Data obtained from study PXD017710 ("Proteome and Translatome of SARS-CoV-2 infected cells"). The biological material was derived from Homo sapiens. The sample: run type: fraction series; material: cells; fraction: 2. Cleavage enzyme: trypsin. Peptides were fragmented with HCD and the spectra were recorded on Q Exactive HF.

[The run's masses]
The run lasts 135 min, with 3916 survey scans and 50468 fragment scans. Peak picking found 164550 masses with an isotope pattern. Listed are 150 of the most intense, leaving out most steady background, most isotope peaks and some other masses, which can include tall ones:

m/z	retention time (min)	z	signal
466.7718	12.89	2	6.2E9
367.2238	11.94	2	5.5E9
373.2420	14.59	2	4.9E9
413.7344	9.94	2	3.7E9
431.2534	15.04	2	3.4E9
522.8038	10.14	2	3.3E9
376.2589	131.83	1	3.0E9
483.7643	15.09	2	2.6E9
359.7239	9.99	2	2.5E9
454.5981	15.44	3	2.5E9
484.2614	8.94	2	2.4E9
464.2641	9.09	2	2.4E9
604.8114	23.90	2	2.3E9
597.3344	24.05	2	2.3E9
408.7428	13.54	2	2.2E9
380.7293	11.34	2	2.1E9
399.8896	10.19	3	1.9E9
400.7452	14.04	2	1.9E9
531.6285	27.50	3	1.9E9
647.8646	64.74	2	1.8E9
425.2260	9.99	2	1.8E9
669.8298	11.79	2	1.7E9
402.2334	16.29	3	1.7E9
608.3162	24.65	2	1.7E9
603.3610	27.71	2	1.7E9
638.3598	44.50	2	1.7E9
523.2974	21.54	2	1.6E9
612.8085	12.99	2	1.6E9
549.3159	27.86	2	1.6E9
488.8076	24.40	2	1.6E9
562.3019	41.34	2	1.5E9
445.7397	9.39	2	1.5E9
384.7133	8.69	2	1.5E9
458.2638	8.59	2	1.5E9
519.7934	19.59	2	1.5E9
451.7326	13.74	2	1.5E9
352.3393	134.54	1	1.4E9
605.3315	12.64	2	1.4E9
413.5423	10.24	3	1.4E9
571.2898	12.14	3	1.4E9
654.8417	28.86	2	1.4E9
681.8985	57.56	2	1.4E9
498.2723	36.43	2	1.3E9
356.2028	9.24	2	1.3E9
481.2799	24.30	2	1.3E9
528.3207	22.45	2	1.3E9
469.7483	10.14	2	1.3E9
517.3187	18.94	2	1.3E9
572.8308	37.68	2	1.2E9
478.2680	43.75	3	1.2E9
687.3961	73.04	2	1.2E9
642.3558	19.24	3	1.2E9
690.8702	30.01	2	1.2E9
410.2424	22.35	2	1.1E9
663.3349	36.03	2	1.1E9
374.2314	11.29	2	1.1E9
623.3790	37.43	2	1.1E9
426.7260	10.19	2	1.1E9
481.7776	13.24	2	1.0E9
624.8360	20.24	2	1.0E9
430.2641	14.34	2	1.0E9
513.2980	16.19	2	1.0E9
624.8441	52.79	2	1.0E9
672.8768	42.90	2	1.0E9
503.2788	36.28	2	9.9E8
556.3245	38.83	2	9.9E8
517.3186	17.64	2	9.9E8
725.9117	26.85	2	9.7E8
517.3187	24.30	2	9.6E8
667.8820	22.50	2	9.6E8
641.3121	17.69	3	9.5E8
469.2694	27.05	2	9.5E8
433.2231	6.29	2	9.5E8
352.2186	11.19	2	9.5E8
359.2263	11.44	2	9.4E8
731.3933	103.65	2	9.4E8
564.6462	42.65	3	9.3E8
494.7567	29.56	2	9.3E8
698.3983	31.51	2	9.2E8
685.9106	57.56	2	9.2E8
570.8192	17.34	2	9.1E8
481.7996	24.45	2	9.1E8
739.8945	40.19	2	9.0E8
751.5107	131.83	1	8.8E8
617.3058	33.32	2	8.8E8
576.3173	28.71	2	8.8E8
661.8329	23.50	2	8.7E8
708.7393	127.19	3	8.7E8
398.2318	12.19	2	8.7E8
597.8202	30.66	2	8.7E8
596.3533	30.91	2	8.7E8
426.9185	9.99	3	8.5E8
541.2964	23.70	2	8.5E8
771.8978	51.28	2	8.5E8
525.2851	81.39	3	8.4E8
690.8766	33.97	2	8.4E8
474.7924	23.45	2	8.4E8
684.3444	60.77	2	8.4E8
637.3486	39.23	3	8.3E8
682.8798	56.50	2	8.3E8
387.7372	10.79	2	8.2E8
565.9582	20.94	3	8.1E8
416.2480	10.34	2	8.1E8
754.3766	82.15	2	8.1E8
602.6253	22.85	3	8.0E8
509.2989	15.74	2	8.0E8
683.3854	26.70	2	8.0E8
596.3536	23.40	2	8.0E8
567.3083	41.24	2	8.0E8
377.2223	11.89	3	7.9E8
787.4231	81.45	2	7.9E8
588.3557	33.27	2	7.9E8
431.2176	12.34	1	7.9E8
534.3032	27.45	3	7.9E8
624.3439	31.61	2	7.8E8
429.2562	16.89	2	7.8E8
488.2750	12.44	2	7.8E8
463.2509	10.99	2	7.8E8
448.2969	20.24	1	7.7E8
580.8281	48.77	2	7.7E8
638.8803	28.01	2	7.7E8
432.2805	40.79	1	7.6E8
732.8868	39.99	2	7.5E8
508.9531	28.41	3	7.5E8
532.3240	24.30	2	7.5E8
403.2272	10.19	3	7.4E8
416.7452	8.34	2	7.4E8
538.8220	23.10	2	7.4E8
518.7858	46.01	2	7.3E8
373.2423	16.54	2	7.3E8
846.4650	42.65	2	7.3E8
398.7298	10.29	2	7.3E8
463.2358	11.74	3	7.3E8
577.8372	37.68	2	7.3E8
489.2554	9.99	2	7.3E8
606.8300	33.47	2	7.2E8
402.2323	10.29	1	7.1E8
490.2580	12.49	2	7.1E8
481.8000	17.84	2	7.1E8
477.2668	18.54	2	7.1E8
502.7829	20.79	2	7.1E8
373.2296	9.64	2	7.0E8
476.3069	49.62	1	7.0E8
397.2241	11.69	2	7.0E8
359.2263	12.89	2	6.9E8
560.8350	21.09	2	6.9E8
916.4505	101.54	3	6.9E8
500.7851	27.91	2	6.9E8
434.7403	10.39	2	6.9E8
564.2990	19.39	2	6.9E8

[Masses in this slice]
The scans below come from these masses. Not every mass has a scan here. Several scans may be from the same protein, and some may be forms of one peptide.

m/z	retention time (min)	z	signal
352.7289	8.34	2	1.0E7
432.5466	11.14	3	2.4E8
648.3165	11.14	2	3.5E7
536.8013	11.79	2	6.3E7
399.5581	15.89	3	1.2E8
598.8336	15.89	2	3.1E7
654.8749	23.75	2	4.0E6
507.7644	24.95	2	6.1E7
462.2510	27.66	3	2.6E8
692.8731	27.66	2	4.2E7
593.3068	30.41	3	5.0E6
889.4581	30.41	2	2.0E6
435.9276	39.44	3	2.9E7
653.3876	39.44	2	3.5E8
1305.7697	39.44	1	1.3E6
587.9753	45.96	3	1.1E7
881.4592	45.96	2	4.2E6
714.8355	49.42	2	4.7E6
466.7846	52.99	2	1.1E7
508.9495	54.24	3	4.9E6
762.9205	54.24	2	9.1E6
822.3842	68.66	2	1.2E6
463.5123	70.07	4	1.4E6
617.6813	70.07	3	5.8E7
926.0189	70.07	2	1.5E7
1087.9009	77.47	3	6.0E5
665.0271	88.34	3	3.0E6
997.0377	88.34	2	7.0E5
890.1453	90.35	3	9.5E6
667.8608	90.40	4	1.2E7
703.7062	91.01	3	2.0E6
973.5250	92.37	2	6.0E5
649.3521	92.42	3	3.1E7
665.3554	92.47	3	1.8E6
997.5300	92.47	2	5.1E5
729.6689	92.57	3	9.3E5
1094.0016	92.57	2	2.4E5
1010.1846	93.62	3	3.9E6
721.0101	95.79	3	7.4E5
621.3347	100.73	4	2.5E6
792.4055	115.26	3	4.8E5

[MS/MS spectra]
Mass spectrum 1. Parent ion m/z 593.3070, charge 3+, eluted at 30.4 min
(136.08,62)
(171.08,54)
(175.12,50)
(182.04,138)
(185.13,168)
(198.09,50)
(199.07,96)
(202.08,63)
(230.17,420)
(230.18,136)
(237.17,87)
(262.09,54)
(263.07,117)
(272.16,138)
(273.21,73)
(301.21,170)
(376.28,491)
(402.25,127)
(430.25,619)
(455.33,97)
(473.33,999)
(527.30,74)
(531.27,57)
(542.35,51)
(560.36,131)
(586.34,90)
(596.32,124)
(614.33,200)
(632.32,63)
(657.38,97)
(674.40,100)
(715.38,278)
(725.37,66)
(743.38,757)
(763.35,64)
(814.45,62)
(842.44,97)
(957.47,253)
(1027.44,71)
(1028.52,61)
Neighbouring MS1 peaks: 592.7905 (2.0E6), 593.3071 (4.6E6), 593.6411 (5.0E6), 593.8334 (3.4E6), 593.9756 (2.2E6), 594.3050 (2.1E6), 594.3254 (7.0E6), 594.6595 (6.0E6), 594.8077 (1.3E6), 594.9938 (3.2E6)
Assigned peaks: 473.33 [y2], 743.38 [b5], 430.25 [b2], 376.28 [y1], 230.17 [cleaved tag], 715.38 [a5], 957.47 [b7], 614.33 [b4], 301.21 [b1], 560.36 [y3], 402.25 [a2], 596.32 [b4-H2O], 263.07 [int(DM[Oxidation])], 674.40 [y4], 842.44 [b6], 657.38 [y4-NH3], 586.34 [a4], 237.17 [y2++], 527.30 [b3], 273.21 [a1], 725.37 [b5-H2O], 202.08 [int(NS)], 814.45 [a6], 262.09 [int(M[Oxidation]N)], 542.35 [y3-H2O]
Best match: [TMT6plex]-AEPSEVDM[Oxidation]NSPK[TMT6plex]
Conf.: 0.99

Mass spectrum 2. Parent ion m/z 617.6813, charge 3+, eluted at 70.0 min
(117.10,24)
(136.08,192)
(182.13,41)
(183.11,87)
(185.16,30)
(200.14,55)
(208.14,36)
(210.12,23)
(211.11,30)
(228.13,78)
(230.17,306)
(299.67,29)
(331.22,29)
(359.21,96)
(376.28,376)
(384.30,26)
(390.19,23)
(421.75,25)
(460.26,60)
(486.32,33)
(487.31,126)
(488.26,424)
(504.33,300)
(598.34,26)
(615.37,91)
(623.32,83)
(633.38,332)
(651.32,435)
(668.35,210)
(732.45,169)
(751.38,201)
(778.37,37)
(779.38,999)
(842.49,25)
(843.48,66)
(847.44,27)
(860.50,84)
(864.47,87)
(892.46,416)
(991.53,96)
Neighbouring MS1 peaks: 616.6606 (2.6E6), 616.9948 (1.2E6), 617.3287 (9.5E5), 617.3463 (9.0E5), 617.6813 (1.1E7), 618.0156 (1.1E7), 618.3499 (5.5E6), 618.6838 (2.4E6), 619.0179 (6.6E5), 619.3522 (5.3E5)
Assigned peaks: 779.38 [b4], 651.32 [b3], 488.26 [b2], 892.46 [b5], 376.28 [y1], 633.38 [y3], 230.17 [cleaved tag], 504.33 [y2], 751.38 [a4], 136.08 [immonium Y], 732.45 [y4], 487.31 [y2-NH3], 991.53 [b6], 359.21 [b1], 615.37 [y3-H2O], 864.47 [a5], 860.50 [y5], 623.32 [a3], 228.13 [int(VQ)], 843.48 [y5-NH3], 460.26 [a2], 200.14 [int(VQ-CO)], 486.32 [y2-H2O], 331.22 [a1], 421.75 [y5-H2O++], 842.49 [y5-H2O]
Best match: [TMT6plex]-EEYQLVQVEQK[TMT6plex]
Conf.: 0.99

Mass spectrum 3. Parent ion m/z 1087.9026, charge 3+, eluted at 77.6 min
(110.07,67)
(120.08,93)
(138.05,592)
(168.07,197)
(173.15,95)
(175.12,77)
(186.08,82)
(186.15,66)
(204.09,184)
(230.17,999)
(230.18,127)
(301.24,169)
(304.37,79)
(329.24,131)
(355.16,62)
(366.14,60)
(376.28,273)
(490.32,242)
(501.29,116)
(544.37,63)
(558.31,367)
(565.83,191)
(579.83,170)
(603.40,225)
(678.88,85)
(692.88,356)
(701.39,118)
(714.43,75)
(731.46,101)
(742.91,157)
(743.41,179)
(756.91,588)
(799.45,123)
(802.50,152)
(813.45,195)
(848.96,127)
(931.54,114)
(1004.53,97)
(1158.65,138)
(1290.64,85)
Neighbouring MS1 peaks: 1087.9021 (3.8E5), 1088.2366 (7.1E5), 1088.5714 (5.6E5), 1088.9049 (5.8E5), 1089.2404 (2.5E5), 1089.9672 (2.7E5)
Assigned peaks: 230.17 [cleaved tag], 756.91 [b9++], 558.31 [b3], 692.88 [b8++], 376.28 [y1], 490.32 [y2], 603.40 [y3], 813.45 [b10++], 579.83 [b6++], 301.24 [a1], 802.50 [y5], 1158.65 [b6], 329.24 [b1], 848.96 [b11++], 931.54 [y6], 731.46 [y4], 120.08 [immonium F], 1290.64 [y9], 714.43 [y4-NH3], 355.16 [int(PEQ)]
Best match: [TMT6plex]-VNDNK[TMT6plex]EPEQIAFQDEDEAQLNK[TMT6plex]
Conf.: 0.99

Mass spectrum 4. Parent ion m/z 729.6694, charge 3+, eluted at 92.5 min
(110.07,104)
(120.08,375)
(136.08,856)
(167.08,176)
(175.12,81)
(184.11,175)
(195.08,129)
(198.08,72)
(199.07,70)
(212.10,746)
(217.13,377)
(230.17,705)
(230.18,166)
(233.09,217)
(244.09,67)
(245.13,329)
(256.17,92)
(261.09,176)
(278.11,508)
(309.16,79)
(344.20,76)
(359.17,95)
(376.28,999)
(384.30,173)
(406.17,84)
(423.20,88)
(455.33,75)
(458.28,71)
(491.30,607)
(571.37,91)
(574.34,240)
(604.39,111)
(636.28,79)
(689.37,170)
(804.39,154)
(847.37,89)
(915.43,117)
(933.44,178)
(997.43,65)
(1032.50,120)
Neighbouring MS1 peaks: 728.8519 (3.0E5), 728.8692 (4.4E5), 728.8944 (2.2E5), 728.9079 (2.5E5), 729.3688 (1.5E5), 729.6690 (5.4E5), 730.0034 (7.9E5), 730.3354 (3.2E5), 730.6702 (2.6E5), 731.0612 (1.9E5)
Assigned peaks: 376.28 [y1], 136.08 [immonium Y], 212.10 [int(PN)], 230.17 [cleaved tag], 491.30 [y2], 278.11 [b2], 217.13 [int(FP-CO)], 120.08 [immonium F], 245.13 [int(FP)], 574.34 [y3-CH4SO], 933.44 [y6-CH4SO], 261.09 [b2-NH3], 184.11 [int(PN-CO)], 689.37 [y4-CH4SO], 804.39 [y5-CH4SO], 1032.50 [y7-CH4SO], 359.17 [int(NFP)], 847.37 [b7], 423.20 [int(PNPN)], 309.16 [int(PNP)], 636.28 [b5], 344.20 [int(PFV)], 997.43 [y6]
Best match: YNFPNPNPFVEDDM[Oxidation]DK[TMT6plex]
Conf.: 0.90

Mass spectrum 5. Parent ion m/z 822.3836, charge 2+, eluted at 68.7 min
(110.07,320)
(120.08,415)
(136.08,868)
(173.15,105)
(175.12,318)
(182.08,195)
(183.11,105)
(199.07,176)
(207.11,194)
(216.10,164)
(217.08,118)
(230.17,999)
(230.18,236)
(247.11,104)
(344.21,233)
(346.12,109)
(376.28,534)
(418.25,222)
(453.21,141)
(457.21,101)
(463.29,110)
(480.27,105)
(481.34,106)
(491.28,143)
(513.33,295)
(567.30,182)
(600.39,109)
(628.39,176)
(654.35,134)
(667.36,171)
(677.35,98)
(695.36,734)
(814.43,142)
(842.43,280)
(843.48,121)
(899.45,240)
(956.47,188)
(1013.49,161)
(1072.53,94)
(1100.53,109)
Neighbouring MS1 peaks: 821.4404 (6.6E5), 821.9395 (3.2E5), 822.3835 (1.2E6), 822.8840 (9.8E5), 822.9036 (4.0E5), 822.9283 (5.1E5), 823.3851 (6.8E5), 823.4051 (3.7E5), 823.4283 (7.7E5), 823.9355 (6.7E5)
Assigned peaks: 230.17 [cleaved tag], 136.08 [immonium Y], 695.36 [b4], 120.08 [immonium F], 842.43 [b5], 899.45 [b6], 182.08 [y1], 956.47 [b7], 567.30 [b3], 667.36 [a4], 1013.49 [b8], 814.43 [a5], 1100.53 [b9], 480.27 [b2], 677.35 [b4-H2O], 1072.53 [a9]
Best match: [TMT6plex]-YSSQFGGGSQYAY
Conf.: 0.99

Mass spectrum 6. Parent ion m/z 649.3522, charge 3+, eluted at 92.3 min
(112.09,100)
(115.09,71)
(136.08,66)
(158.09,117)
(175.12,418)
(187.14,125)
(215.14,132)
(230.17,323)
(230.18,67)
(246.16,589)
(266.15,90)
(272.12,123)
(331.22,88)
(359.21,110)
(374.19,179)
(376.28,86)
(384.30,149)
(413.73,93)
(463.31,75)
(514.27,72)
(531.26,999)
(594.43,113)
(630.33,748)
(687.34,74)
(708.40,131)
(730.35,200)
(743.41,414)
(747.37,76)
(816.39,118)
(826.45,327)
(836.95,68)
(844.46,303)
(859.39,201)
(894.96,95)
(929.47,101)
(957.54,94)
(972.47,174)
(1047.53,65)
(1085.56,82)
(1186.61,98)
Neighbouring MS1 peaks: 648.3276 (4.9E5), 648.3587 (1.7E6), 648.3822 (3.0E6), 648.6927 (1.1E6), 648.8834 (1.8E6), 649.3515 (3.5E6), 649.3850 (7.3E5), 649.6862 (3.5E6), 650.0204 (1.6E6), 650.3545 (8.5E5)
Assigned peaks: 531.26 [b3], 630.33 [b4], 246.16 [y2], 175.12 [y1], 743.41 [b5], 826.45 [b6-H2O], 230.17 [cleaved tag], 844.46 [b6], 859.39 [y7-NH3], 730.35 [y6-NH3], 374.19 [y6++], 972.47 [y8-NH3], 215.14 [int(LT)], 708.40 [y12++], 187.14 [int(LT-CO)], 272.12 [int(GDV)], 158.09 [y1-NH3], 359.21 [b1], 112.09 [immonium R-NH3], 1186.61 [y10-NH3], 957.54 [b7], 266.15 [y4++], 331.22 [a1], 1085.56 [y9-NH3], 747.37 [y6], 514.27 [y4-NH3]
Best match: [TMT6plex]-EGDVLTLLESEREAR
Conf.: 0.99

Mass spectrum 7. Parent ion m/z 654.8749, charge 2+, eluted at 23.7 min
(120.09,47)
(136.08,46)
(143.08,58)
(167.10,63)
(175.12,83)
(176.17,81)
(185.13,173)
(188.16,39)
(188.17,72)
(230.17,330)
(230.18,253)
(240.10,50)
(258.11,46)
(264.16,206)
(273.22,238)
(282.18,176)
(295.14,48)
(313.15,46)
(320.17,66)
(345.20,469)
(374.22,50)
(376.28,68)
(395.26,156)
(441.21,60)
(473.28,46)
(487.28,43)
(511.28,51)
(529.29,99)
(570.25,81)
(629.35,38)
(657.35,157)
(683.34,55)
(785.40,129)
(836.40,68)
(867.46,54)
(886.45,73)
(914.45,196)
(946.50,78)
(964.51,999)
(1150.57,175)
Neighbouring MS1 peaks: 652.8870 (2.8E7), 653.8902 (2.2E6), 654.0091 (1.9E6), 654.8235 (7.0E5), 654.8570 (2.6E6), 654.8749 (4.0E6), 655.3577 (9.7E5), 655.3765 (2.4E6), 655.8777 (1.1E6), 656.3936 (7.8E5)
Assigned peaks: 230.17 [cleaved tag], 376.28 [y1], 374.22 [b2]
Best match: [TMT6plex]-GSISEETK[TMT6plex]
Conf.: 0.90

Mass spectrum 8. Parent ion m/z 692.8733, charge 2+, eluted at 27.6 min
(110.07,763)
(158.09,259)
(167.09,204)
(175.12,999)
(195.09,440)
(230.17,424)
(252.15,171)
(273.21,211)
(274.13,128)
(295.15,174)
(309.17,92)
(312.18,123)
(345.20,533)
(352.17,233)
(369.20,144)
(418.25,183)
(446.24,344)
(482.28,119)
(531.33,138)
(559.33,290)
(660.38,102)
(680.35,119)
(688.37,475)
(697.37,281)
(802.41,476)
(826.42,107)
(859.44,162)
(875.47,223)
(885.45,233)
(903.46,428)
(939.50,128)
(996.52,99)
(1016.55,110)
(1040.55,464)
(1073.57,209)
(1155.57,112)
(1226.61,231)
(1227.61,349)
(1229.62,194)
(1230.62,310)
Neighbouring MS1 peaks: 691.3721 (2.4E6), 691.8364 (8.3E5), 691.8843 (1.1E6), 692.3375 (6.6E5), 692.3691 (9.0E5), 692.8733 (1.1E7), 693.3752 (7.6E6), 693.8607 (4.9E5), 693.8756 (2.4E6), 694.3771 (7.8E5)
Assigned peaks: 175.12 [y1], 110.07 [immonium H], 345.20 [b1], 802.41 [b5], 688.37 [b4], 1040.55 [y9], 195.09 [int(GH)], 903.46 [b6], 230.17 [cleaved tag], 446.24 [b2], 559.33 [b3], 697.37 [y6], 158.09 [y1-NH3], 885.45 [b6-H2O], 352.17 [y3-NH3], 875.47 [a6], 1073.57 [b8], 167.09 [int(GH-CO)], 418.25 [a2], 295.15 [y2-NH3], 369.20 [y3], 531.33 [a3], 939.50 [y8], 312.18 [y2], 680.35 [y6-NH3], 482.28 [y4], 1016.55 [b7], 826.42 [y7], 660.38 [a4]
Best match: [TMT6plex]-DTLENTIGHR
Conf.: 0.99

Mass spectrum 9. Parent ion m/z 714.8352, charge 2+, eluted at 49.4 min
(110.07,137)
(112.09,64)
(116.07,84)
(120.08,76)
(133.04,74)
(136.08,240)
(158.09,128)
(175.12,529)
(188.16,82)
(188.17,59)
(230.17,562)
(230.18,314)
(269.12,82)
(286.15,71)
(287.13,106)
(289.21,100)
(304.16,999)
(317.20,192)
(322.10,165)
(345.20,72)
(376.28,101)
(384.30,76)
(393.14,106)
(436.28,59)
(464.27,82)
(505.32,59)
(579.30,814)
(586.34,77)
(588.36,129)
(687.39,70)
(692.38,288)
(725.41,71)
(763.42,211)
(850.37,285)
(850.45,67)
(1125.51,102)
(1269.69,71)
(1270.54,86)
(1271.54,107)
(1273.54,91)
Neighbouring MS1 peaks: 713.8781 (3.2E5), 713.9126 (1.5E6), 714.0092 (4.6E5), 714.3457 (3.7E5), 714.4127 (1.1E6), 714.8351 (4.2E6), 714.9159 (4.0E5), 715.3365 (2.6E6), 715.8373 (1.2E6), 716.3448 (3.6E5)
Assigned peaks: 304.16 [y2], 579.30 [b3], 230.17 [cleaved tag], 175.12 [y1], 692.38 [b4], 850.37 [y7], 763.42 [b5], 317.20 [b1], 158.09 [y1-NH3], 287.13 [y2-NH3], 1125.51 [b8], 289.21 [a1], 464.27 [b2], 120.08 [immonium F], 133.04 [immonium C(cam)], 286.15 [y2-H2O], 850.45 [b6], 112.09 [immonium R-NH3], 436.28 [a2]
Best match: [TMT6plex]-SFDLASC[Carbamidomethyl]DER
Conf.: 0.99

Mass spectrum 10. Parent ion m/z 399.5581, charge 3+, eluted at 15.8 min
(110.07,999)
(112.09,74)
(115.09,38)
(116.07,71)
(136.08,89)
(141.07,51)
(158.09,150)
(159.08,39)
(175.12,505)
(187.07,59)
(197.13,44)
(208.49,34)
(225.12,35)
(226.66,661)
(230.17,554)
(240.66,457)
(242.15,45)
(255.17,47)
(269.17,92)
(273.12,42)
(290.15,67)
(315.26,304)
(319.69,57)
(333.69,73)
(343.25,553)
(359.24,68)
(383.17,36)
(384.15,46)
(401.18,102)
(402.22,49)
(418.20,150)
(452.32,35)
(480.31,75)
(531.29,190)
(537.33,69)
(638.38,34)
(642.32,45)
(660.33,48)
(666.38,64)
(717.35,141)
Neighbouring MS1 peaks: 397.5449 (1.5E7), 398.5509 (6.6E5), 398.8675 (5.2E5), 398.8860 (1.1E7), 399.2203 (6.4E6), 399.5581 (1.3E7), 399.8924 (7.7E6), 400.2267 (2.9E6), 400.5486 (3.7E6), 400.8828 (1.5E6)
Assigned peaks: 110.07 [immonium H], 230.17 [cleaved tag], 343.25 [b1], 175.12 [y1], 240.66 [b2++], 315.26 [a1], 531.29 [y4], 158.09 [y1-NH3], 418.20 [y3], 717.35 [y6], 401.18 [y3-NH3], 269.17 [b3++], 480.31 [b2], 112.09 [immonium R-NH3], 333.69 [b4++], 537.33 [b3], 290.15 [y2], 666.38 [b4], 187.07 [int(GE)], 660.33 [y5], 642.32 [y5-H2O], 242.15 [int(LQ)], 273.12 [y2-NH3], 159.08 [int(GE-CO)], 452.32 [a2], 638.38 [a4]
Best match: [TMT6plex]-LHGELQDR
Conf.: 0.99

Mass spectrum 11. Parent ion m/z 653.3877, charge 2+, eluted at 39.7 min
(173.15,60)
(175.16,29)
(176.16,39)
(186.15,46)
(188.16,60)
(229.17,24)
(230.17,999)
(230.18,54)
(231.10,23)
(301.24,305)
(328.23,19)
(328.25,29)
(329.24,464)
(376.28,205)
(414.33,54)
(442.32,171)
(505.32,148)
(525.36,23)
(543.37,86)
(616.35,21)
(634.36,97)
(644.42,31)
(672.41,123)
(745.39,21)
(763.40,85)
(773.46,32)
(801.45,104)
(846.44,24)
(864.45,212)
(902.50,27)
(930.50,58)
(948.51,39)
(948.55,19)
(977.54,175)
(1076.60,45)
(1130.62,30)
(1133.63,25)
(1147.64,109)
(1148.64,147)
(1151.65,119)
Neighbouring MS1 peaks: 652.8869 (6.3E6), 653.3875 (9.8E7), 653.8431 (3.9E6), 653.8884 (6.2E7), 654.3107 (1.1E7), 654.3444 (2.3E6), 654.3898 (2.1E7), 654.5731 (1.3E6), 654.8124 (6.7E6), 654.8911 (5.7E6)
Assigned peaks: 230.17 [cleaved tag], 329.24 [b1], 301.24 [a1], 864.45 [y5], 376.28 [y1], 977.54 [y6], 442.32 [b2], 505.32 [y2], 672.41 [b4], 801.45 [b5], 634.36 [y3], 543.37 [b3], 763.40 [y4], 930.50 [b6], 414.33 [a2], 773.46 [a5], 644.42 [a4], 902.50 [a6], 846.44 [y5-H2O], 231.10 [int(TE)], 525.36 [b3-H2O], 616.35 [y3-H2O], 745.39 [y4-H2O]
Best match: [TMT6plex]-VITEEEK[TMT6plex]
Conf.: 0.90
Could also be: [TMT6plex]-VLTEEEK[TMT6plex] - 0.10
The I/L forms fit the peaks equally well.

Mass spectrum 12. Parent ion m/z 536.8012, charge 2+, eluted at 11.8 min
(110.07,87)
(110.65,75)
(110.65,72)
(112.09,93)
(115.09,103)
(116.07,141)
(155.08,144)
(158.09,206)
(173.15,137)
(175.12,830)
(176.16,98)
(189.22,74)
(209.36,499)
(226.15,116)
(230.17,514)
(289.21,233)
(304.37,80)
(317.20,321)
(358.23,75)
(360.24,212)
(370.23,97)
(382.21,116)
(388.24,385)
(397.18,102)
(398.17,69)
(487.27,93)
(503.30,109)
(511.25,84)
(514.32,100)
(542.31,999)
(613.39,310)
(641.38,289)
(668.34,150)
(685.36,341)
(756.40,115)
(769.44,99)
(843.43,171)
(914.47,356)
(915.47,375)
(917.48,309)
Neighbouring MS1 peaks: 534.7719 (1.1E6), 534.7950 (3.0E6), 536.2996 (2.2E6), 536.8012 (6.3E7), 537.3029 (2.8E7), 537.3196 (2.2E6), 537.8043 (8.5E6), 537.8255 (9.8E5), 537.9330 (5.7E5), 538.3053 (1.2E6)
Assigned peaks: 542.31 [b4], 175.12 [y1], 230.17 [cleaved tag], 388.24 [b2], 685.36 [y6], 317.20 [b1], 613.39 [a5], 641.38 [b5], 289.21 [a1], 360.24 [a2], 158.09 [y1-NH3], 668.34 [y6-NH3], 155.08 [int(PG)], 382.21 [int(PGVQ)], 756.40 [y7], 514.32 [a4], 769.44 [b6], 370.23 [b2-H2O], 112.09 [immonium R-NH3], 511.25 [int(PGVQE)]
Best match: [TMT6plex]-SAPGVQER
Conf.: 0.99

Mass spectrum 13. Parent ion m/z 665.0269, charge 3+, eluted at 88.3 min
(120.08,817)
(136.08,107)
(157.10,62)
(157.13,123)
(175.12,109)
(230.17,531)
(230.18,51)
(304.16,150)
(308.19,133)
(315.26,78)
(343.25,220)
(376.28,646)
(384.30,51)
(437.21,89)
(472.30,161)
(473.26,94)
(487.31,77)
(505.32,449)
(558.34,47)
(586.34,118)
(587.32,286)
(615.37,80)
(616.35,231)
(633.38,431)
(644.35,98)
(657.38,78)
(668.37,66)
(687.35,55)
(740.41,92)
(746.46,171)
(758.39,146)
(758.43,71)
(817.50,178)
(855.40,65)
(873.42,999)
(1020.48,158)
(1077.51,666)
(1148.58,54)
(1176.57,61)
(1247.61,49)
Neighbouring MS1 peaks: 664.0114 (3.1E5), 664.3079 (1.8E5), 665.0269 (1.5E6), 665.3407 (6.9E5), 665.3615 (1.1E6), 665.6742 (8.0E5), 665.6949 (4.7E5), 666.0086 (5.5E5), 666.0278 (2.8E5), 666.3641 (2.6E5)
Assigned peaks: 873.42 [b6], 120.08 [immonium F], 1077.51 [b8], 376.28 [y1], 230.17 [cleaved tag], 505.32 [y2], 633.38 [y3], 587.32 [b3], 616.35 [y3-NH3], 343.25 [b1], 817.50 [y5], 746.46 [y4], 472.30 [b2], 1020.48 [b7], 758.39 [b5], 308.19 [y3-H2O++], 644.35 [b4], 615.37 [y3-H2O], 315.26 [a1], 487.31 [y2-H2O], 855.40 [b6-H2O], 157.10 [int(GV)], 1176.57 [b9], 1148.58 [a9], 1247.61 [b10]
Best match: [TMT6plex]-IEDGNDFGVAIQEK[TMT6plex]
Conf.: 0.99

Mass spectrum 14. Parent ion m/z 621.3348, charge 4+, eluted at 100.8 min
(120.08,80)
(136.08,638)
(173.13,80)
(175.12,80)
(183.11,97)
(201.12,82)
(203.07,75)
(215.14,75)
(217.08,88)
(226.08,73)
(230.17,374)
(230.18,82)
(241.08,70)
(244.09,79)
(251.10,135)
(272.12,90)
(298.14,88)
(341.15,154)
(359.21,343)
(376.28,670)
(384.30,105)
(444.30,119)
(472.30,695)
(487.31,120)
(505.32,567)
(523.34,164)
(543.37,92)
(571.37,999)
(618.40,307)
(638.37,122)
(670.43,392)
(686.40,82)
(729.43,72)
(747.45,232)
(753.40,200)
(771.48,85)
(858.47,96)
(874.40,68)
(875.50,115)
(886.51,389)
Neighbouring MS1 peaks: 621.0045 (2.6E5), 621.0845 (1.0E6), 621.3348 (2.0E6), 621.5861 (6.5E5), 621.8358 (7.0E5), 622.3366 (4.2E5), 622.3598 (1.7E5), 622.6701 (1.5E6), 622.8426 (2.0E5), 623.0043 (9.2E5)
Assigned peaks: 571.37 [b3], 472.30 [b2], 376.28 [y1], 136.08 [immonium Y], 505.32 [y2], 670.43 [b4], 886.51 [b6], 230.17 [cleaved tag], 359.21 [b1], 618.40 [y3], 747.45 [y4], 251.10 [int(YS)], 487.31 [y2-H2O], 444.30 [a2], 875.50 [y5], 183.11 [int(VT-H2O)], 858.47 [y5-NH3], 543.37 [a3], 217.08 [int(TD)], 771.48 [b5], 201.12 [int(VT)], 173.13 [int(VT-CO)], 244.09 [int(DQ)], 203.07 [int(SD)], 729.43 [y4-H2O]
Best match: [TMT6plex]-EIVVTDYSDQNLQELEK[TMT6plex] via the M+1 peak
Conf.: 0.99

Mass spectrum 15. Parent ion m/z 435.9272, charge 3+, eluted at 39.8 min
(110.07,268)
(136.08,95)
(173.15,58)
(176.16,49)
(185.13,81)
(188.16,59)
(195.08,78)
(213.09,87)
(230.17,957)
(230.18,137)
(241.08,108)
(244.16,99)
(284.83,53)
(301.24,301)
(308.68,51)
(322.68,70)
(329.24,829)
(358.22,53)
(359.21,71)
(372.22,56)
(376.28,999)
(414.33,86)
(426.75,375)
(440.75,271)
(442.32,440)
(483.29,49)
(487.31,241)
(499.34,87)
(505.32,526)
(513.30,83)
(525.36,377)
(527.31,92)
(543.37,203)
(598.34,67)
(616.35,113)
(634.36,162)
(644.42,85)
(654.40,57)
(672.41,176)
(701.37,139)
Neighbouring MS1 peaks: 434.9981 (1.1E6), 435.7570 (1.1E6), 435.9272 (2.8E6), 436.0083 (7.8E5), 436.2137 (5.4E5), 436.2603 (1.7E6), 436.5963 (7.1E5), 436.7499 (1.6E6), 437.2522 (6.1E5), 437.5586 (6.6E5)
The same neutral mass as scan 11, at another charge and at about the same time. Recurring here: scan 11's b1, b2, b3, b4, y1, y2 and y3.
Assigned peaks: 376.28 [y1], 230.17 [cleaved tag], 329.24 [b1], 505.32 [y2], 442.32 [b2], 525.36 [b3-H2O], 301.24 [a1], 487.31 [y2-H2O], 543.37 [b3], 672.41 [b4], 634.36 [y3], 616.35 [y3-H2O], 244.16 [y2-H2O++], 414.33 [a2], 644.42 [a4], 654.40 [b4-H2O]
Best match: [TMT6plex]-VITEEEK[TMT6plex]
Conf.: 0.90
Could also be: [TMT6plex]-VLTEEEK[TMT6plex] - 0.10
The I/L forms fit the peaks equally well.

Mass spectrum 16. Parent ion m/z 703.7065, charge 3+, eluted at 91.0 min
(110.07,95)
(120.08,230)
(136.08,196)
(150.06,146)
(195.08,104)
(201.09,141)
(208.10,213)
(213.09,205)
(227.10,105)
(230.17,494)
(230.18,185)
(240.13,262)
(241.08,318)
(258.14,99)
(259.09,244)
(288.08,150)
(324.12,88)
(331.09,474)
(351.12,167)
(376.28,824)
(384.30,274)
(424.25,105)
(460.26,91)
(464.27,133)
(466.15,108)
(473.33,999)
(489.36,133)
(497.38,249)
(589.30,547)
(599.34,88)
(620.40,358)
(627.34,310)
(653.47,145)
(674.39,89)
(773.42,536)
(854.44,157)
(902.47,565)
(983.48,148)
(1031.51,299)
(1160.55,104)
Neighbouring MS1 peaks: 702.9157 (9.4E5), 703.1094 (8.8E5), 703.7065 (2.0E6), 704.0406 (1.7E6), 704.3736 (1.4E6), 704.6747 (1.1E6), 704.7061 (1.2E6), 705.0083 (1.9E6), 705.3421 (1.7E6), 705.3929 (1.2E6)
Assigned peaks: 473.33 [y2], 376.28 [y1], 902.47 [b6], 589.30 [b3], 773.42 [b5], 230.17 [cleaved tag], 620.40 [y3], 241.08 [int(EE-H2O)], 1031.51 [b7], 259.09 [int(EE)], 120.08 [immonium F], 201.09 [int(AE)], 1160.55 [b8], 460.26 [b2]
Best match: [TMT6plex]-TEEIAEEEETVFPK[TMT6plex]
Conf.: 0.99

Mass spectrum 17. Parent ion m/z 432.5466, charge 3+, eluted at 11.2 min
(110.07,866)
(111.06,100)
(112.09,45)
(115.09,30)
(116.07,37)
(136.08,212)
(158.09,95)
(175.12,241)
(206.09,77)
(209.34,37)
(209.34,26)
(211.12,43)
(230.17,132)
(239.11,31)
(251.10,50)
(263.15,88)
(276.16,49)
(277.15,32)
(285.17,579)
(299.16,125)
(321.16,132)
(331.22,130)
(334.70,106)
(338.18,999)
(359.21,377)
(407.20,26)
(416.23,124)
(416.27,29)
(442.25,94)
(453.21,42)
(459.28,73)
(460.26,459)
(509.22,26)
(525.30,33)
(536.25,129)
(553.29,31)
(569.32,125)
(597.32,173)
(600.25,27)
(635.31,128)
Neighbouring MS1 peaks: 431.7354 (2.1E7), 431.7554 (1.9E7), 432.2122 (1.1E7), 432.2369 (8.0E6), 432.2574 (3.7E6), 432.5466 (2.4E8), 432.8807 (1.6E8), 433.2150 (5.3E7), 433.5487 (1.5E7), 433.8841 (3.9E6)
Assigned peaks: 338.18 [y2], 110.07 [immonium H], 460.26 [b2], 359.21 [b1], 175.12 [y1], 136.08 [immonium Y], 597.32 [b3], 321.16 [y2-NH3], 230.17 [cleaved tag], 331.22 [a1], 536.25 [y4-CH4SO], 635.31 [y5-CH4SO], 569.32 [a3], 299.16 [b3++], 158.09 [y1-NH3], 442.25 [b2-H2O], 112.09 [immonium R-NH3], 211.12 [int(TH-CO)], 453.21 [y3], 239.11 [int(TH)], 600.25 [y4]
Best match: [TMT6plex]-ETHVM[Oxidation]DYR
Conf.: 0.99

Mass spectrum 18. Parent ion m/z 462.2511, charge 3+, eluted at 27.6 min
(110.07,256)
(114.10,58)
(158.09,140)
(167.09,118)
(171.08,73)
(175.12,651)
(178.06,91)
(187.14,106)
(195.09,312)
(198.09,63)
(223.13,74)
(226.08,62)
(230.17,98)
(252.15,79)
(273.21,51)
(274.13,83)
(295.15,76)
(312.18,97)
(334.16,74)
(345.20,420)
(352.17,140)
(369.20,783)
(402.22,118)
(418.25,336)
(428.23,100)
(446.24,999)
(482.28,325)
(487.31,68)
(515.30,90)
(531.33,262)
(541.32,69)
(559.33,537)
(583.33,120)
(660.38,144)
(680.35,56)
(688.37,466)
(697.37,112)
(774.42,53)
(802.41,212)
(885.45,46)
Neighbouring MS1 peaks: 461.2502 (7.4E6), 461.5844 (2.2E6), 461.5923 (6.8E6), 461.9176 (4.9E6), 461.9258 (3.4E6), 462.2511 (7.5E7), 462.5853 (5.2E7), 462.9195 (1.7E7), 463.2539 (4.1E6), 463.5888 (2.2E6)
The same neutral mass as scan 8, at another charge and at about the same time. Shared peaks include scan 8's b3, b4, b5, y1, y2, y3, y4 and y6.
Assigned peaks: 446.24 [b2], 369.20 [y3], 175.12 [y1], 559.33 [b3], 688.37 [b4], 345.20 [b1], 418.25 [a2], 482.28 [y4], 195.09 [int(GH)], 531.33 [a3], 110.07 [immonium H], 802.41 [b5], 660.38 [a4], 158.09 [y1-NH3], 352.17 [y3-NH3], 583.33 [y5], 167.09 [int(GH-CO)], 697.37 [y6], 428.23 [b2-H2O], 230.17 [cleaved tag], 312.18 [y2], 295.15 [y2-NH3], 541.32 [b3-H2O], 680.35 [y6-NH3], 774.42 [a5], 885.45 [b6-H2O]
Best match: [TMT6plex]-DTLENTIGHR
Conf.: 0.99

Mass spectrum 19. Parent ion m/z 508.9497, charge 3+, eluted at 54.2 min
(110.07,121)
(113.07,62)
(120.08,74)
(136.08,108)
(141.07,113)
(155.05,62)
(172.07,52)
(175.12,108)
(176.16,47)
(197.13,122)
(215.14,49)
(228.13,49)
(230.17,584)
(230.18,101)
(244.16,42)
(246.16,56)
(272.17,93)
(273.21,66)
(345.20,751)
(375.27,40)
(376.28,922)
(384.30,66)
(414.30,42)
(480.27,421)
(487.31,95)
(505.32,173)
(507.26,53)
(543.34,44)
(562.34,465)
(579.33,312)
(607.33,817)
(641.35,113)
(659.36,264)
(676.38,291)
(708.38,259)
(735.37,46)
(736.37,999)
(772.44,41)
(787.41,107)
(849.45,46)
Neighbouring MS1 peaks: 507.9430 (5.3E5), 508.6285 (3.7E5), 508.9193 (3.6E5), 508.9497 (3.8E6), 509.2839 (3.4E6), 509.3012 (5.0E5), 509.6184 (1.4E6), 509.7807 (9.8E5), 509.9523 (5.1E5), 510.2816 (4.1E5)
Assigned peaks: 736.37 [b4], 376.28 [y1], 607.33 [b3], 345.20 [b1], 230.17 [cleaved tag], 562.34 [y3], 480.27 [a2], 579.33 [a3], 676.38 [y4], 659.36 [y4-NH3], 708.38 [a4], 505.32 [y2], 136.08 [immonium Y], 487.31 [y2-H2O], 172.07 [int(NG)], 228.13 [int(IN)], 849.45 [b5], 244.16 [y2-H2O++], 772.44 [y5-NH3]
Best match: [TMT6plex]-DYVEINGEK[TMT6plex]
Conf.: 0.99

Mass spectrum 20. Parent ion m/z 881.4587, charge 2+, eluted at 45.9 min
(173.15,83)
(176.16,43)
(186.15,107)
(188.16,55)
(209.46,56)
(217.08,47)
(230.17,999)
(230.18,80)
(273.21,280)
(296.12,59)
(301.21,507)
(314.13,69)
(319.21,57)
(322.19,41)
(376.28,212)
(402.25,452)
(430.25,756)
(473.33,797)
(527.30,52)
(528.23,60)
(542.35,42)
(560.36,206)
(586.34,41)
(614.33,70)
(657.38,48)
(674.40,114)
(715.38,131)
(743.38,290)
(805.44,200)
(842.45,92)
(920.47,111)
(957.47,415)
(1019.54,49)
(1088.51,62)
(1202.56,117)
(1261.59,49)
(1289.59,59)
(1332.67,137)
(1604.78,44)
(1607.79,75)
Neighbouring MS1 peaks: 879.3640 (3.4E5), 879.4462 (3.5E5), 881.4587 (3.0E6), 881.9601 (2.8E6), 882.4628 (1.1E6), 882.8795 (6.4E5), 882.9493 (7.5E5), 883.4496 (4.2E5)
Compared with scan 1, this peptide measures about 16.00 Da lighter. Recurring here: scan 1's b4, b5, b6, b7, y1, y2, y3 and y4.
Assigned peaks: 230.17 [cleaved tag], 473.33 [y2], 430.25 [b2], 301.21 [b1], 402.25 [a2], 957.47 [b7], 743.38 [b5], 273.21 [a1], 376.28 [y1], 560.36 [y3], 805.44 [y5], 1332.67 [y10], 715.38 [a5], 1202.56 [b9], 674.40 [y4], 920.47 [y6], 842.45 [b6], 614.33 [b4], 314.13 [int(EPS)], 1088.51 [b8], 528.23 [int(PSEVD)], 296.12 [int(EPS-H2O)], 1289.59 [b10], 527.30 [b3], 1261.59 [a10], 1019.54 [y7], 657.38 [y4-NH3], 217.08 [int(SE)], 542.35 [y3-H2O], 586.34 [a4]
Best match: [TMT6plex]-AEPSEVDMNSPK[TMT6plex]
Conf.: 0.99

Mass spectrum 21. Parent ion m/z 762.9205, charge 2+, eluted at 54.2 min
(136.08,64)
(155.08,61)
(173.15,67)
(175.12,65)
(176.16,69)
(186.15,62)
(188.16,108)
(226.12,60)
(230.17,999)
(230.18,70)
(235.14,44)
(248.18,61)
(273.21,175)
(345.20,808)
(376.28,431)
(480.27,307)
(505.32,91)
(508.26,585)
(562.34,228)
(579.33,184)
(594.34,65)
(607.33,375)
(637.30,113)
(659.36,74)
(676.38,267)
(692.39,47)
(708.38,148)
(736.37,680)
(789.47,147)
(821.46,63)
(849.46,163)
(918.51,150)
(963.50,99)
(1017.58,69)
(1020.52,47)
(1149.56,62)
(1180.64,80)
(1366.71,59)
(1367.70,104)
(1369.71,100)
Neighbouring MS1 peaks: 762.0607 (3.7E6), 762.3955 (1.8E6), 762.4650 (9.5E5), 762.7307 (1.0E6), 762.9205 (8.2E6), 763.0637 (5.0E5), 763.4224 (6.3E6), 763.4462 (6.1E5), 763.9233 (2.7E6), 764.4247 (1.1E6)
Same neutral mass as scan 19, in a different charge state and at about the same time. Recurring here: that scan's b1, b3, b4, b5, y1, y2, y3 and y4.
Assigned peaks: 230.17 [cleaved tag], 345.20 [b1], 736.37 [b4], 508.26 [b2], 376.28 [y1], 607.33 [b3], 480.27 [a2], 676.38 [y4], 562.34 [y3], 579.33 [a3], 849.46 [b5], 918.51 [y6], 708.38 [a4], 789.47 [y5], 963.50 [b6], 505.32 [y2], 1180.64 [y8], 659.36 [y4-NH3], 1017.58 [y7], 136.08 [immonium Y], 821.46 [a5], 1149.56 [b8], 1020.52 [b7]
Best match: [TMT6plex]-DYVEINGEK[TMT6plex]
Conf.: 0.99

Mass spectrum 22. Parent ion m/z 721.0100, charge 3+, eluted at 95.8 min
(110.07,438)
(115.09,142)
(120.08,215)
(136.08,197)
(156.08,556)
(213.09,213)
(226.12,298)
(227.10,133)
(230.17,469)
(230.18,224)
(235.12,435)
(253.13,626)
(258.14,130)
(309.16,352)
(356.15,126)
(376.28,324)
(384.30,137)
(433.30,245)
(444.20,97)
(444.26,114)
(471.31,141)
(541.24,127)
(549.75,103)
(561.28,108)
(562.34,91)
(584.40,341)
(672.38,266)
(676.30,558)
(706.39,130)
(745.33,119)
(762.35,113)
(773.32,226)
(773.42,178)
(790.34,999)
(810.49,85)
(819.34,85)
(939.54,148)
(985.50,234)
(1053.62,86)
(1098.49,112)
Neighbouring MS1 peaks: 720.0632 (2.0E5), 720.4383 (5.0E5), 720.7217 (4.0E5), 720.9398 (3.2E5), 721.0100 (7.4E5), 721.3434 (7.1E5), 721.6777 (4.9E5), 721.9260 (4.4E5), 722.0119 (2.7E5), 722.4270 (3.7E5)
Assigned peaks: 790.34 [b5], 253.13 [y2], 676.30 [b4], 156.08 [y1], 230.17 [cleaved tag], 110.07 [immonium H], 235.12 [y2-H2O], 226.12 [int(PQ)], 773.32 [b5-NH3], 120.08 [immonium F], 762.35 [a5], 1098.49 [b8-H2O], 561.28 [b3], 819.34 [y7]
Best match: [TMT6plex]-DSEDNPQTLLFSATC[Carbamidomethyl]PH
Conf.: 0.90

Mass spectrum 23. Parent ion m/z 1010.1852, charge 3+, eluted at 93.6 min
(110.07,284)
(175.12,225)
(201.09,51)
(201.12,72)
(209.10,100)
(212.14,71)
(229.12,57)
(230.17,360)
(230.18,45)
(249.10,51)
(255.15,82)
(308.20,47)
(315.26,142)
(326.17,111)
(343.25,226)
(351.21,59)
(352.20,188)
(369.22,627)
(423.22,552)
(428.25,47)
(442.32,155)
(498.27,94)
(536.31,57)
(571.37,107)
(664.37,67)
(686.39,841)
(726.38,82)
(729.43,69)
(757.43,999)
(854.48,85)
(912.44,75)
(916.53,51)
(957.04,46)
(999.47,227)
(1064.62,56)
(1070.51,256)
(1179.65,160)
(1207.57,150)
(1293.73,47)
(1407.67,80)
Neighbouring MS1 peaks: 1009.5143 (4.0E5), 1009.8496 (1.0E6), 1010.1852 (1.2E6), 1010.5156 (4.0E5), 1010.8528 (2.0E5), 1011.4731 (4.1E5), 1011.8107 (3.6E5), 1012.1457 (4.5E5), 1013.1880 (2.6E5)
Assigned peaks: no assignments
Best match: unknown

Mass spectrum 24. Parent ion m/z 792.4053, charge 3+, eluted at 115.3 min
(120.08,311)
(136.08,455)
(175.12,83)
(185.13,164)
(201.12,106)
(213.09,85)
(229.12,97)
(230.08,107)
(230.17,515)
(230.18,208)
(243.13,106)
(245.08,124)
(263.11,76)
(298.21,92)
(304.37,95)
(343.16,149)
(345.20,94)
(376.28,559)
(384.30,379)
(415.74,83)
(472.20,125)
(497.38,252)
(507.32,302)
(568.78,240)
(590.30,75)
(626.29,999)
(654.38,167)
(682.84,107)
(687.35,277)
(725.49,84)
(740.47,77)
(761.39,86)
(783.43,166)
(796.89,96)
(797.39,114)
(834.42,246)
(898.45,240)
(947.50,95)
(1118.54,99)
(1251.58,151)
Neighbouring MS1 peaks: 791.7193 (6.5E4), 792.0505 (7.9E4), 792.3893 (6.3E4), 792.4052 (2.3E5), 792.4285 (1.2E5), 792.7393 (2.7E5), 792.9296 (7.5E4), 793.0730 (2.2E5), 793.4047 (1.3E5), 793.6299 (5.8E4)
Assigned peaks: 626.29 [b8++], 376.28 [y1], 230.17 [cleaved tag], 136.08 [immonium Y], 120.08 [immonium F], 507.32 [y2], 568.78 [b7++], 898.45 [y5], 654.38 [y3], 783.43 [y4], 1251.58 [b8], 245.08 [int(DE)], 797.39 [b11++ iso1], 682.84 [b9++], 201.12 [int(DL-CO)], 1118.54 [b7-H2O], 229.12 [int(DL)], 796.89 [b11++], 345.20 [b1]
Best match: [TMT6plex]-DRTQQYDDLIDEFMK[TMT6plex]
Conf.: 0.99

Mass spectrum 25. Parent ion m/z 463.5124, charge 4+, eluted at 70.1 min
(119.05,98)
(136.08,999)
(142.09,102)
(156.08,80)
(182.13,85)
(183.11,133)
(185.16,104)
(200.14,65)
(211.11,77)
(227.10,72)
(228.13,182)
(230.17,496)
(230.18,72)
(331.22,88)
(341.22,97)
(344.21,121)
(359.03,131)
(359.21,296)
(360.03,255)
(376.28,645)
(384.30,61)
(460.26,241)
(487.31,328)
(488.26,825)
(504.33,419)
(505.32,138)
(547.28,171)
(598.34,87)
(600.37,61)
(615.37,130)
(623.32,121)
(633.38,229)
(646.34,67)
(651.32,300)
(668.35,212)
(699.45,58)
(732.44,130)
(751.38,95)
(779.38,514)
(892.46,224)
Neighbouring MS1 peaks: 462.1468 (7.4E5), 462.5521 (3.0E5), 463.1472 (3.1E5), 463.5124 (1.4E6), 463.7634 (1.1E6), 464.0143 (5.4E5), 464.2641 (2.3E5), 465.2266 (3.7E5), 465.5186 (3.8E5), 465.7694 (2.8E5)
The same neutral mass as scan 2, at another charge and at about the same time. The peaks in common include scan 2's b2, b3, b4, b5, y1, y2, y3 and y4.
Assigned peaks: 136.08 [immonium Y], 488.26 [b2], 376.28 [y1], 779.38 [b4], 230.17 [cleaved tag], 504.33 [y2], 487.31 [y2-NH3], 651.32 [b3], 359.21 [b1], 460.26 [a2], 633.38 [y3], 892.46 [b5], 228.13 [int(VQ)], 615.37 [y3-H2O], 732.44 [y4], 623.32 [a3], 341.22 [int(QLV)], 751.38 [a4], 331.22 [a1], 200.14 [int(VQ-CO)]
Best match: [TMT6plex]-EEYQLVQVEQK[TMT6plex]
Conf.: 0.99

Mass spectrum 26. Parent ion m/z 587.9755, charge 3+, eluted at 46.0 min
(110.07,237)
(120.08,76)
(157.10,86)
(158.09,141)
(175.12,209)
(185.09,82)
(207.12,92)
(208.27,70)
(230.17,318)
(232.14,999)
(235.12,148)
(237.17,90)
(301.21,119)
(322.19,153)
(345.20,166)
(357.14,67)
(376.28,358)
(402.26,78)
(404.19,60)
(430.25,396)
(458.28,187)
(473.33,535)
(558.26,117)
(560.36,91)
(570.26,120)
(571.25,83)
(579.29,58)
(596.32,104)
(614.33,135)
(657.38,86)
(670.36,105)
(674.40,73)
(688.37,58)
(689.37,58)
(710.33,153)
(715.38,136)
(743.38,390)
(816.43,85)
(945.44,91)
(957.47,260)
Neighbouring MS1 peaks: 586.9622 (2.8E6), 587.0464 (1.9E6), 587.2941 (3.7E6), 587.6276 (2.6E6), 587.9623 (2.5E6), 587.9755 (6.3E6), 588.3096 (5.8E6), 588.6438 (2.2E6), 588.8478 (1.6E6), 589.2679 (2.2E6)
Same neutral mass as scan 20, at another charge and at about the same time. Recurring here: scan 20's b2, b4, b5, b7, y1, y2, y3 and y4.
Assigned peaks: 473.33 [y2], 430.25 [b2], 743.38 [b5], 376.28 [y1], 230.17 [cleaved tag], 957.47 [b7], 715.38 [a5], 614.33 [b4], 301.21 [b1], 596.32 [b4-H2O], 560.36 [y3], 237.17 [y2++], 657.38 [y4-NH3], 402.26 [a2], 674.40 [y4]
Best match: [TMT6plex]-AEPSEVDMNSPK[TMT6plex]
Conf.: 0.99

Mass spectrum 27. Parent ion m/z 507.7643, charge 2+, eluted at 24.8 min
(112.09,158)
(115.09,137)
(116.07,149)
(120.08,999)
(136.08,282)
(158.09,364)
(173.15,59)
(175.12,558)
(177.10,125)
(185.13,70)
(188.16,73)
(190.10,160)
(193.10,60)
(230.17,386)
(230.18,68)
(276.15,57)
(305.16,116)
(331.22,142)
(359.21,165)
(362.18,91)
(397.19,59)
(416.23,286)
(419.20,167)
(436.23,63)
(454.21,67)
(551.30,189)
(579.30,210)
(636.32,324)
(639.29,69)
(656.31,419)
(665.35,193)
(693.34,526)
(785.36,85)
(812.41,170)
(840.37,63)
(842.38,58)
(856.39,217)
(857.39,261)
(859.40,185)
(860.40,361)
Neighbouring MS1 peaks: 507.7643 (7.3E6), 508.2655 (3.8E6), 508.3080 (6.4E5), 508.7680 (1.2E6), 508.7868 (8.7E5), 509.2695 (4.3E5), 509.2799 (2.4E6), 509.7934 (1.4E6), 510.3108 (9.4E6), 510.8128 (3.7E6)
Assigned peaks: 120.08 [immonium F], 175.12 [y1], 693.34 [b5], 656.31 [y6], 230.17 [cleaved tag], 158.09 [y1-NH3], 636.32 [b4], 416.23 [b2], 136.08 [immonium Y], 579.30 [b3], 665.35 [a5], 551.30 [a3], 419.20 [y4-NH3], 359.21 [b1], 112.09 [immonium R-NH3], 331.22 [a1], 305.16 [y2-NH3], 362.18 [y3-NH3], 639.29 [y6-NH3], 436.23 [y4]
Best match: [TMT6plex]-EGYGGFR
Conf.: 0.99

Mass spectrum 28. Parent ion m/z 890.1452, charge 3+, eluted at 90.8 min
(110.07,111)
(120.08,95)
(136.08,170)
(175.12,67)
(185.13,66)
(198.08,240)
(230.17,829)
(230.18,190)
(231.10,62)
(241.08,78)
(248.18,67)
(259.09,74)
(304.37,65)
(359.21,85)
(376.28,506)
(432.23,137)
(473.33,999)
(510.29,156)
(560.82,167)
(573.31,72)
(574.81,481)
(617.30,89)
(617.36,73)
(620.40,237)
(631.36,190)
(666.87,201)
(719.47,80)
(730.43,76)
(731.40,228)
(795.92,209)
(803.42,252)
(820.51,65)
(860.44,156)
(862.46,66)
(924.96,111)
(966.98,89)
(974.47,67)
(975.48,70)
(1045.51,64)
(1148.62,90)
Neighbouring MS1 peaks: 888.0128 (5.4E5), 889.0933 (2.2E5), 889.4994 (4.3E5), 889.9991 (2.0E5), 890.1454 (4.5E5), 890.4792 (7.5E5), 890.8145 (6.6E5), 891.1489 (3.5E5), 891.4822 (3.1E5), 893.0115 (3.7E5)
Compared with scan 16, this peptide measures about 559.32 Da heavier. Recurring here: that scan's y1, y2 and y3. Moved by the same mass: that scan's b3 to 1148.62 (b6 here).
Assigned peaks: 473.33 [y2], 230.17 [cleaved tag], 376.28 [y1], 574.81 [b6++], 620.40 [y3], 731.40 [b9++], 795.92 [b10++], 666.87 [b8++], 631.36 [b7++], 860.44 [b11++], 510.29 [b5++], 432.23 [b2], 924.96 [b12++], 120.08 [immonium F], 1148.62 [b6], 966.98 [b13-NH3++], 719.47 [y4], 241.08 [int(EE-H2O)], 259.09 [int(EE)], 975.48 [b13++], 185.13 [int(IA)], 820.51 [y5], 231.10 [int(TE)]
Best match: [TMT6plex]-SDK[TMT6plex]TEEIAEEEETVFPK[TMT6plex]
Conf.: 0.99

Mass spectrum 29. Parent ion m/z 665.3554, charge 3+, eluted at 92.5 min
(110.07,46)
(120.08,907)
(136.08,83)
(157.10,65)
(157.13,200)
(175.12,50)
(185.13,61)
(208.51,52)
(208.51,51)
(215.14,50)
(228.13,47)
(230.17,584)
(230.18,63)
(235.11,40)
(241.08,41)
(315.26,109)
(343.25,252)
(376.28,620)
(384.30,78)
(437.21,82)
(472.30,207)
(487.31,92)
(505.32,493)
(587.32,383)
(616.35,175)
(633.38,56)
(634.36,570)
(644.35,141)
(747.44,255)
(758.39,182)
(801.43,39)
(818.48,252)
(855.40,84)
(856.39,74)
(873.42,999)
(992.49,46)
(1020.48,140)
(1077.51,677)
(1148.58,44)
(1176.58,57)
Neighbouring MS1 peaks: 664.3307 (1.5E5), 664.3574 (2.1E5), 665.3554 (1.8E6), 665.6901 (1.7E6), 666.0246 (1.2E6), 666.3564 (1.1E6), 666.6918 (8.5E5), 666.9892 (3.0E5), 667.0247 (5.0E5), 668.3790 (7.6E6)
Compared with scan 13, the neutral mass is about 0.99 Da heavier. Recurring here: scan 13's b4, b5, b6, b7, b8, b9, y1 and y2. Moved by the same mass: that scan's y3 to 634.36, y4 to 747.44, y5 to 818.48.
Assigned peaks: 873.42 [b6], 120.08 [immonium F], 1077.51 [b8], 376.28 [y1], 230.17 [cleaved tag], 634.36 [y3], 505.32 [y2], 587.32 [b3], 747.44 [y4], 818.48 [y5], 343.25 [b1], 472.30 [b2], 157.13 [int(AI-CO)], 758.39 [b5], 616.35 [y3-H2O], 644.35 [b4], 1020.48 [b7], 315.26 [a1], 487.31 [y2-H2O], 855.40 [b6-H2O], 856.39 [b6-NH3], 157.10 [int(GV)], 185.13 [int(AI)], 1176.58 [b9], 228.13 [int(GVA)], 992.49 [a7], 1148.58 [a9]
Best match: [TMT6plex]-IEDGNDFGVAIQ[Deamidated]EK[TMT6plex]
Conf.: 0.99

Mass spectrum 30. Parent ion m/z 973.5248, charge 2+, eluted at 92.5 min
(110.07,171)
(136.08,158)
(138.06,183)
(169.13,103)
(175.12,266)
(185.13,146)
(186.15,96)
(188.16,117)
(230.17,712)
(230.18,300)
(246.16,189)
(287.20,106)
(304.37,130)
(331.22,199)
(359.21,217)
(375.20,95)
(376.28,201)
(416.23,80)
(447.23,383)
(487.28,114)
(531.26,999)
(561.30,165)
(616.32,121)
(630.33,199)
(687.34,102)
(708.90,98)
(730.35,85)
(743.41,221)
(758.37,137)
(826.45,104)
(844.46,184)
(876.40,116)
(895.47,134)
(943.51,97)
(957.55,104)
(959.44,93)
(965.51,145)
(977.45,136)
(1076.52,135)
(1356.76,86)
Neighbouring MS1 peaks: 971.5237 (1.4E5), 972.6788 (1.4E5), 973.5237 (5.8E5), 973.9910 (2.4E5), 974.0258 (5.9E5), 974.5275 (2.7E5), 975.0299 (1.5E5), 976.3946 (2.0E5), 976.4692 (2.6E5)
The same neutral mass as scan 6, in a different charge state and at about the same time. The peaks in common include scan 6's b1, b3, b4, b5, b6, b7, y1 and y2.
Assigned peaks: 531.26 [b3], 230.17 [cleaved tag], 175.12 [y1], 743.41 [b5], 359.21 [b1], 630.33 [b4], 331.22 [a1], 246.16 [y2], 844.46 [b6], 826.45 [b6-H2O], 957.55 [b7], 375.20 [y3], 730.35 [y6-NH3], 416.23 [b2]
Best match: [TMT6plex]-EGDVLTLLESEREAR
Conf.: 0.99

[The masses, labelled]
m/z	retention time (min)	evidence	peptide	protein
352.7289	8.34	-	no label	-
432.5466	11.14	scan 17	[TMT6plex]-ETHVM[Oxidation]DYR	PSME2
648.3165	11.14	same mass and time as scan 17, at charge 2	[TMT6plex]-ETHVM[Oxidation]DYR	PSME2
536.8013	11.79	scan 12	[TMT6plex]-SAPGVQER	ST14
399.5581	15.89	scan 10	[TMT6plex]-LHGELQDR	DDX21
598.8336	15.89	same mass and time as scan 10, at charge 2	[TMT6plex]-LHGELQDR	DDX21
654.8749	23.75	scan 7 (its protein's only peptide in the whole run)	[TMT6plex]-GSISEETK[TMT6plex]	CABIN1 (rests on one peptide)
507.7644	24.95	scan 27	[TMT6plex]-EGYGGFR	DDX21
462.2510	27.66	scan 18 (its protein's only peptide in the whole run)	[TMT6plex]-DTLENTIGHR	ECI1 (rests on one peptide)
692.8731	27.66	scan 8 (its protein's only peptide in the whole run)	[TMT6plex]-DTLENTIGHR	ECI1 (rests on one peptide)
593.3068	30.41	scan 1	[TMT6plex]-AEPSEVDM[Oxidation]NSPK[TMT6plex]	DDX21
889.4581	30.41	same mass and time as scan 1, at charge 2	[TMT6plex]-AEPSEVDM[Oxidation]NSPK[TMT6plex]	DDX21
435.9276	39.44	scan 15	[TMT6plex]-VITEEEK[TMT6plex]	RPL13 (or a close relative)
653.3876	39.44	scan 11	[TMT6plex]-VITEEEK[TMT6plex]	RPL13 (or a close relative)
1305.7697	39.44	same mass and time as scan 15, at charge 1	[TMT6plex]-VITEEEK[TMT6plex]	RPL13 (or a close relative)
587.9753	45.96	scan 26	[TMT6plex]-AEPSEVDMNSPK[TMT6plex]	DDX21
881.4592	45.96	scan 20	[TMT6plex]-AEPSEVDMNSPK[TMT6plex]	DDX21
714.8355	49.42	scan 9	[TMT6plex]-SFDLASC[Carbamidomethyl]DER	ST14
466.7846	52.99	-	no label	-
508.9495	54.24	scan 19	[TMT6plex]-DYVEINGEK[TMT6plex]	ST14
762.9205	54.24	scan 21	[TMT6plex]-DYVEINGEK[TMT6plex]	ST14
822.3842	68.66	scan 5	[TMT6plex]-YSSQFGGGSQYAY	EIF3D
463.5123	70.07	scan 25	[TMT6plex]-EEYQLVQVEQK[TMT6plex]	DDX21
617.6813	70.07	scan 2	[TMT6plex]-EEYQLVQVEQK[TMT6plex]	DDX21
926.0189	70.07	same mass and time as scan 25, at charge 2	[TMT6plex]-EEYQLVQVEQK[TMT6plex]	DDX21
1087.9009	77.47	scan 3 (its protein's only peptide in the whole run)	[TMT6plex]-VNDNK[TMT6plex]EPEQIAFQDEDEAQLNK[TMT6plex]	CHAF1B (rests on one peptide)
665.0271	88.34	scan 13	[TMT6plex]-IEDGNDFGVAIQEK[TMT6plex]	PSME2
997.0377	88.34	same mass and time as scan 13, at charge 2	[TMT6plex]-IEDGNDFGVAIQEK[TMT6plex]	PSME2
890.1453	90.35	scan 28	[TMT6plex]-SDK[TMT6plex]TEEIAEEEETVFPK[TMT6plex]	DDX21
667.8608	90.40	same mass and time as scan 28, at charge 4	[TMT6plex]-SDK[TMT6plex]TEEIAEEEETVFPK[TMT6plex]	DDX21
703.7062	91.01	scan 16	[TMT6plex]-TEEIAEEEETVFPK[TMT6plex]	DDX21
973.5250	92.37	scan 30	[TMT6plex]-EGDVLTLLESEREAR	RPS28
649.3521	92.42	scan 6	[TMT6plex]-EGDVLTLLESEREAR	RPS28
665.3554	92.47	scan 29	[TMT6plex]-IEDGNDFGVAIQ[Deamidated]EK[TMT6plex]	PSME2
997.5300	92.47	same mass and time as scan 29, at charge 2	[TMT6plex]-IEDGNDFGVAIQ[Deamidated]EK[TMT6plex]	PSME2
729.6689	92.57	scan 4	YNFPNPNPFVEDDM[Oxidation]DK[TMT6plex]	EIF3D
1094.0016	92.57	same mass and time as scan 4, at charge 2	YNFPNPNPFVEDDM[Oxidation]DK[TMT6plex]	EIF3D
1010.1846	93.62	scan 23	no label	-
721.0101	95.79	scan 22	[TMT6plex]-DSEDNPQTLLFSATC[Carbamidomethyl]PH	DDX21
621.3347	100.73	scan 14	[TMT6plex]-EIVVTDYSDQNLQELEK[TMT6plex] via the M+1 peak	NNMT
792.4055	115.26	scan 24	[TMT6plex]-DRTQQYDDLIDEFMK[TMT6plex]	ME2

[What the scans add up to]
- Scans 1, 2, 10, 16, 20, 22, 25, 26, 27 and 28: 7 peptides of Nucleolar RNA helicase 2 (DDX21, Q9NR30). These scans cover residues 38-54, 62-73, 248-255, 364-380, 545-555 and 719-725 of its 783 residues.
- Scans 4 and 5: 2 peptides of Eukaryotic translation initiation factor 3 subunit D (EIF3D, O15371). These scans cover residues 59-71 and 335-350 of its 548 residues.
- Scans 9, 12, 19 and 21: 3 peptides of Suppressor of tumorigenicity 14 protein (ST14, Q9Y5Y6). These scans cover residues 262-271, 400-408 and 685-692 of its 855 residues.
- Scans 13, 17 and 29: 2 peptides of Proteasome activator complex subunit 2 (PSME2, Q9UL46). These scans cover residues 132-145 and 181-188 of its 239 residues.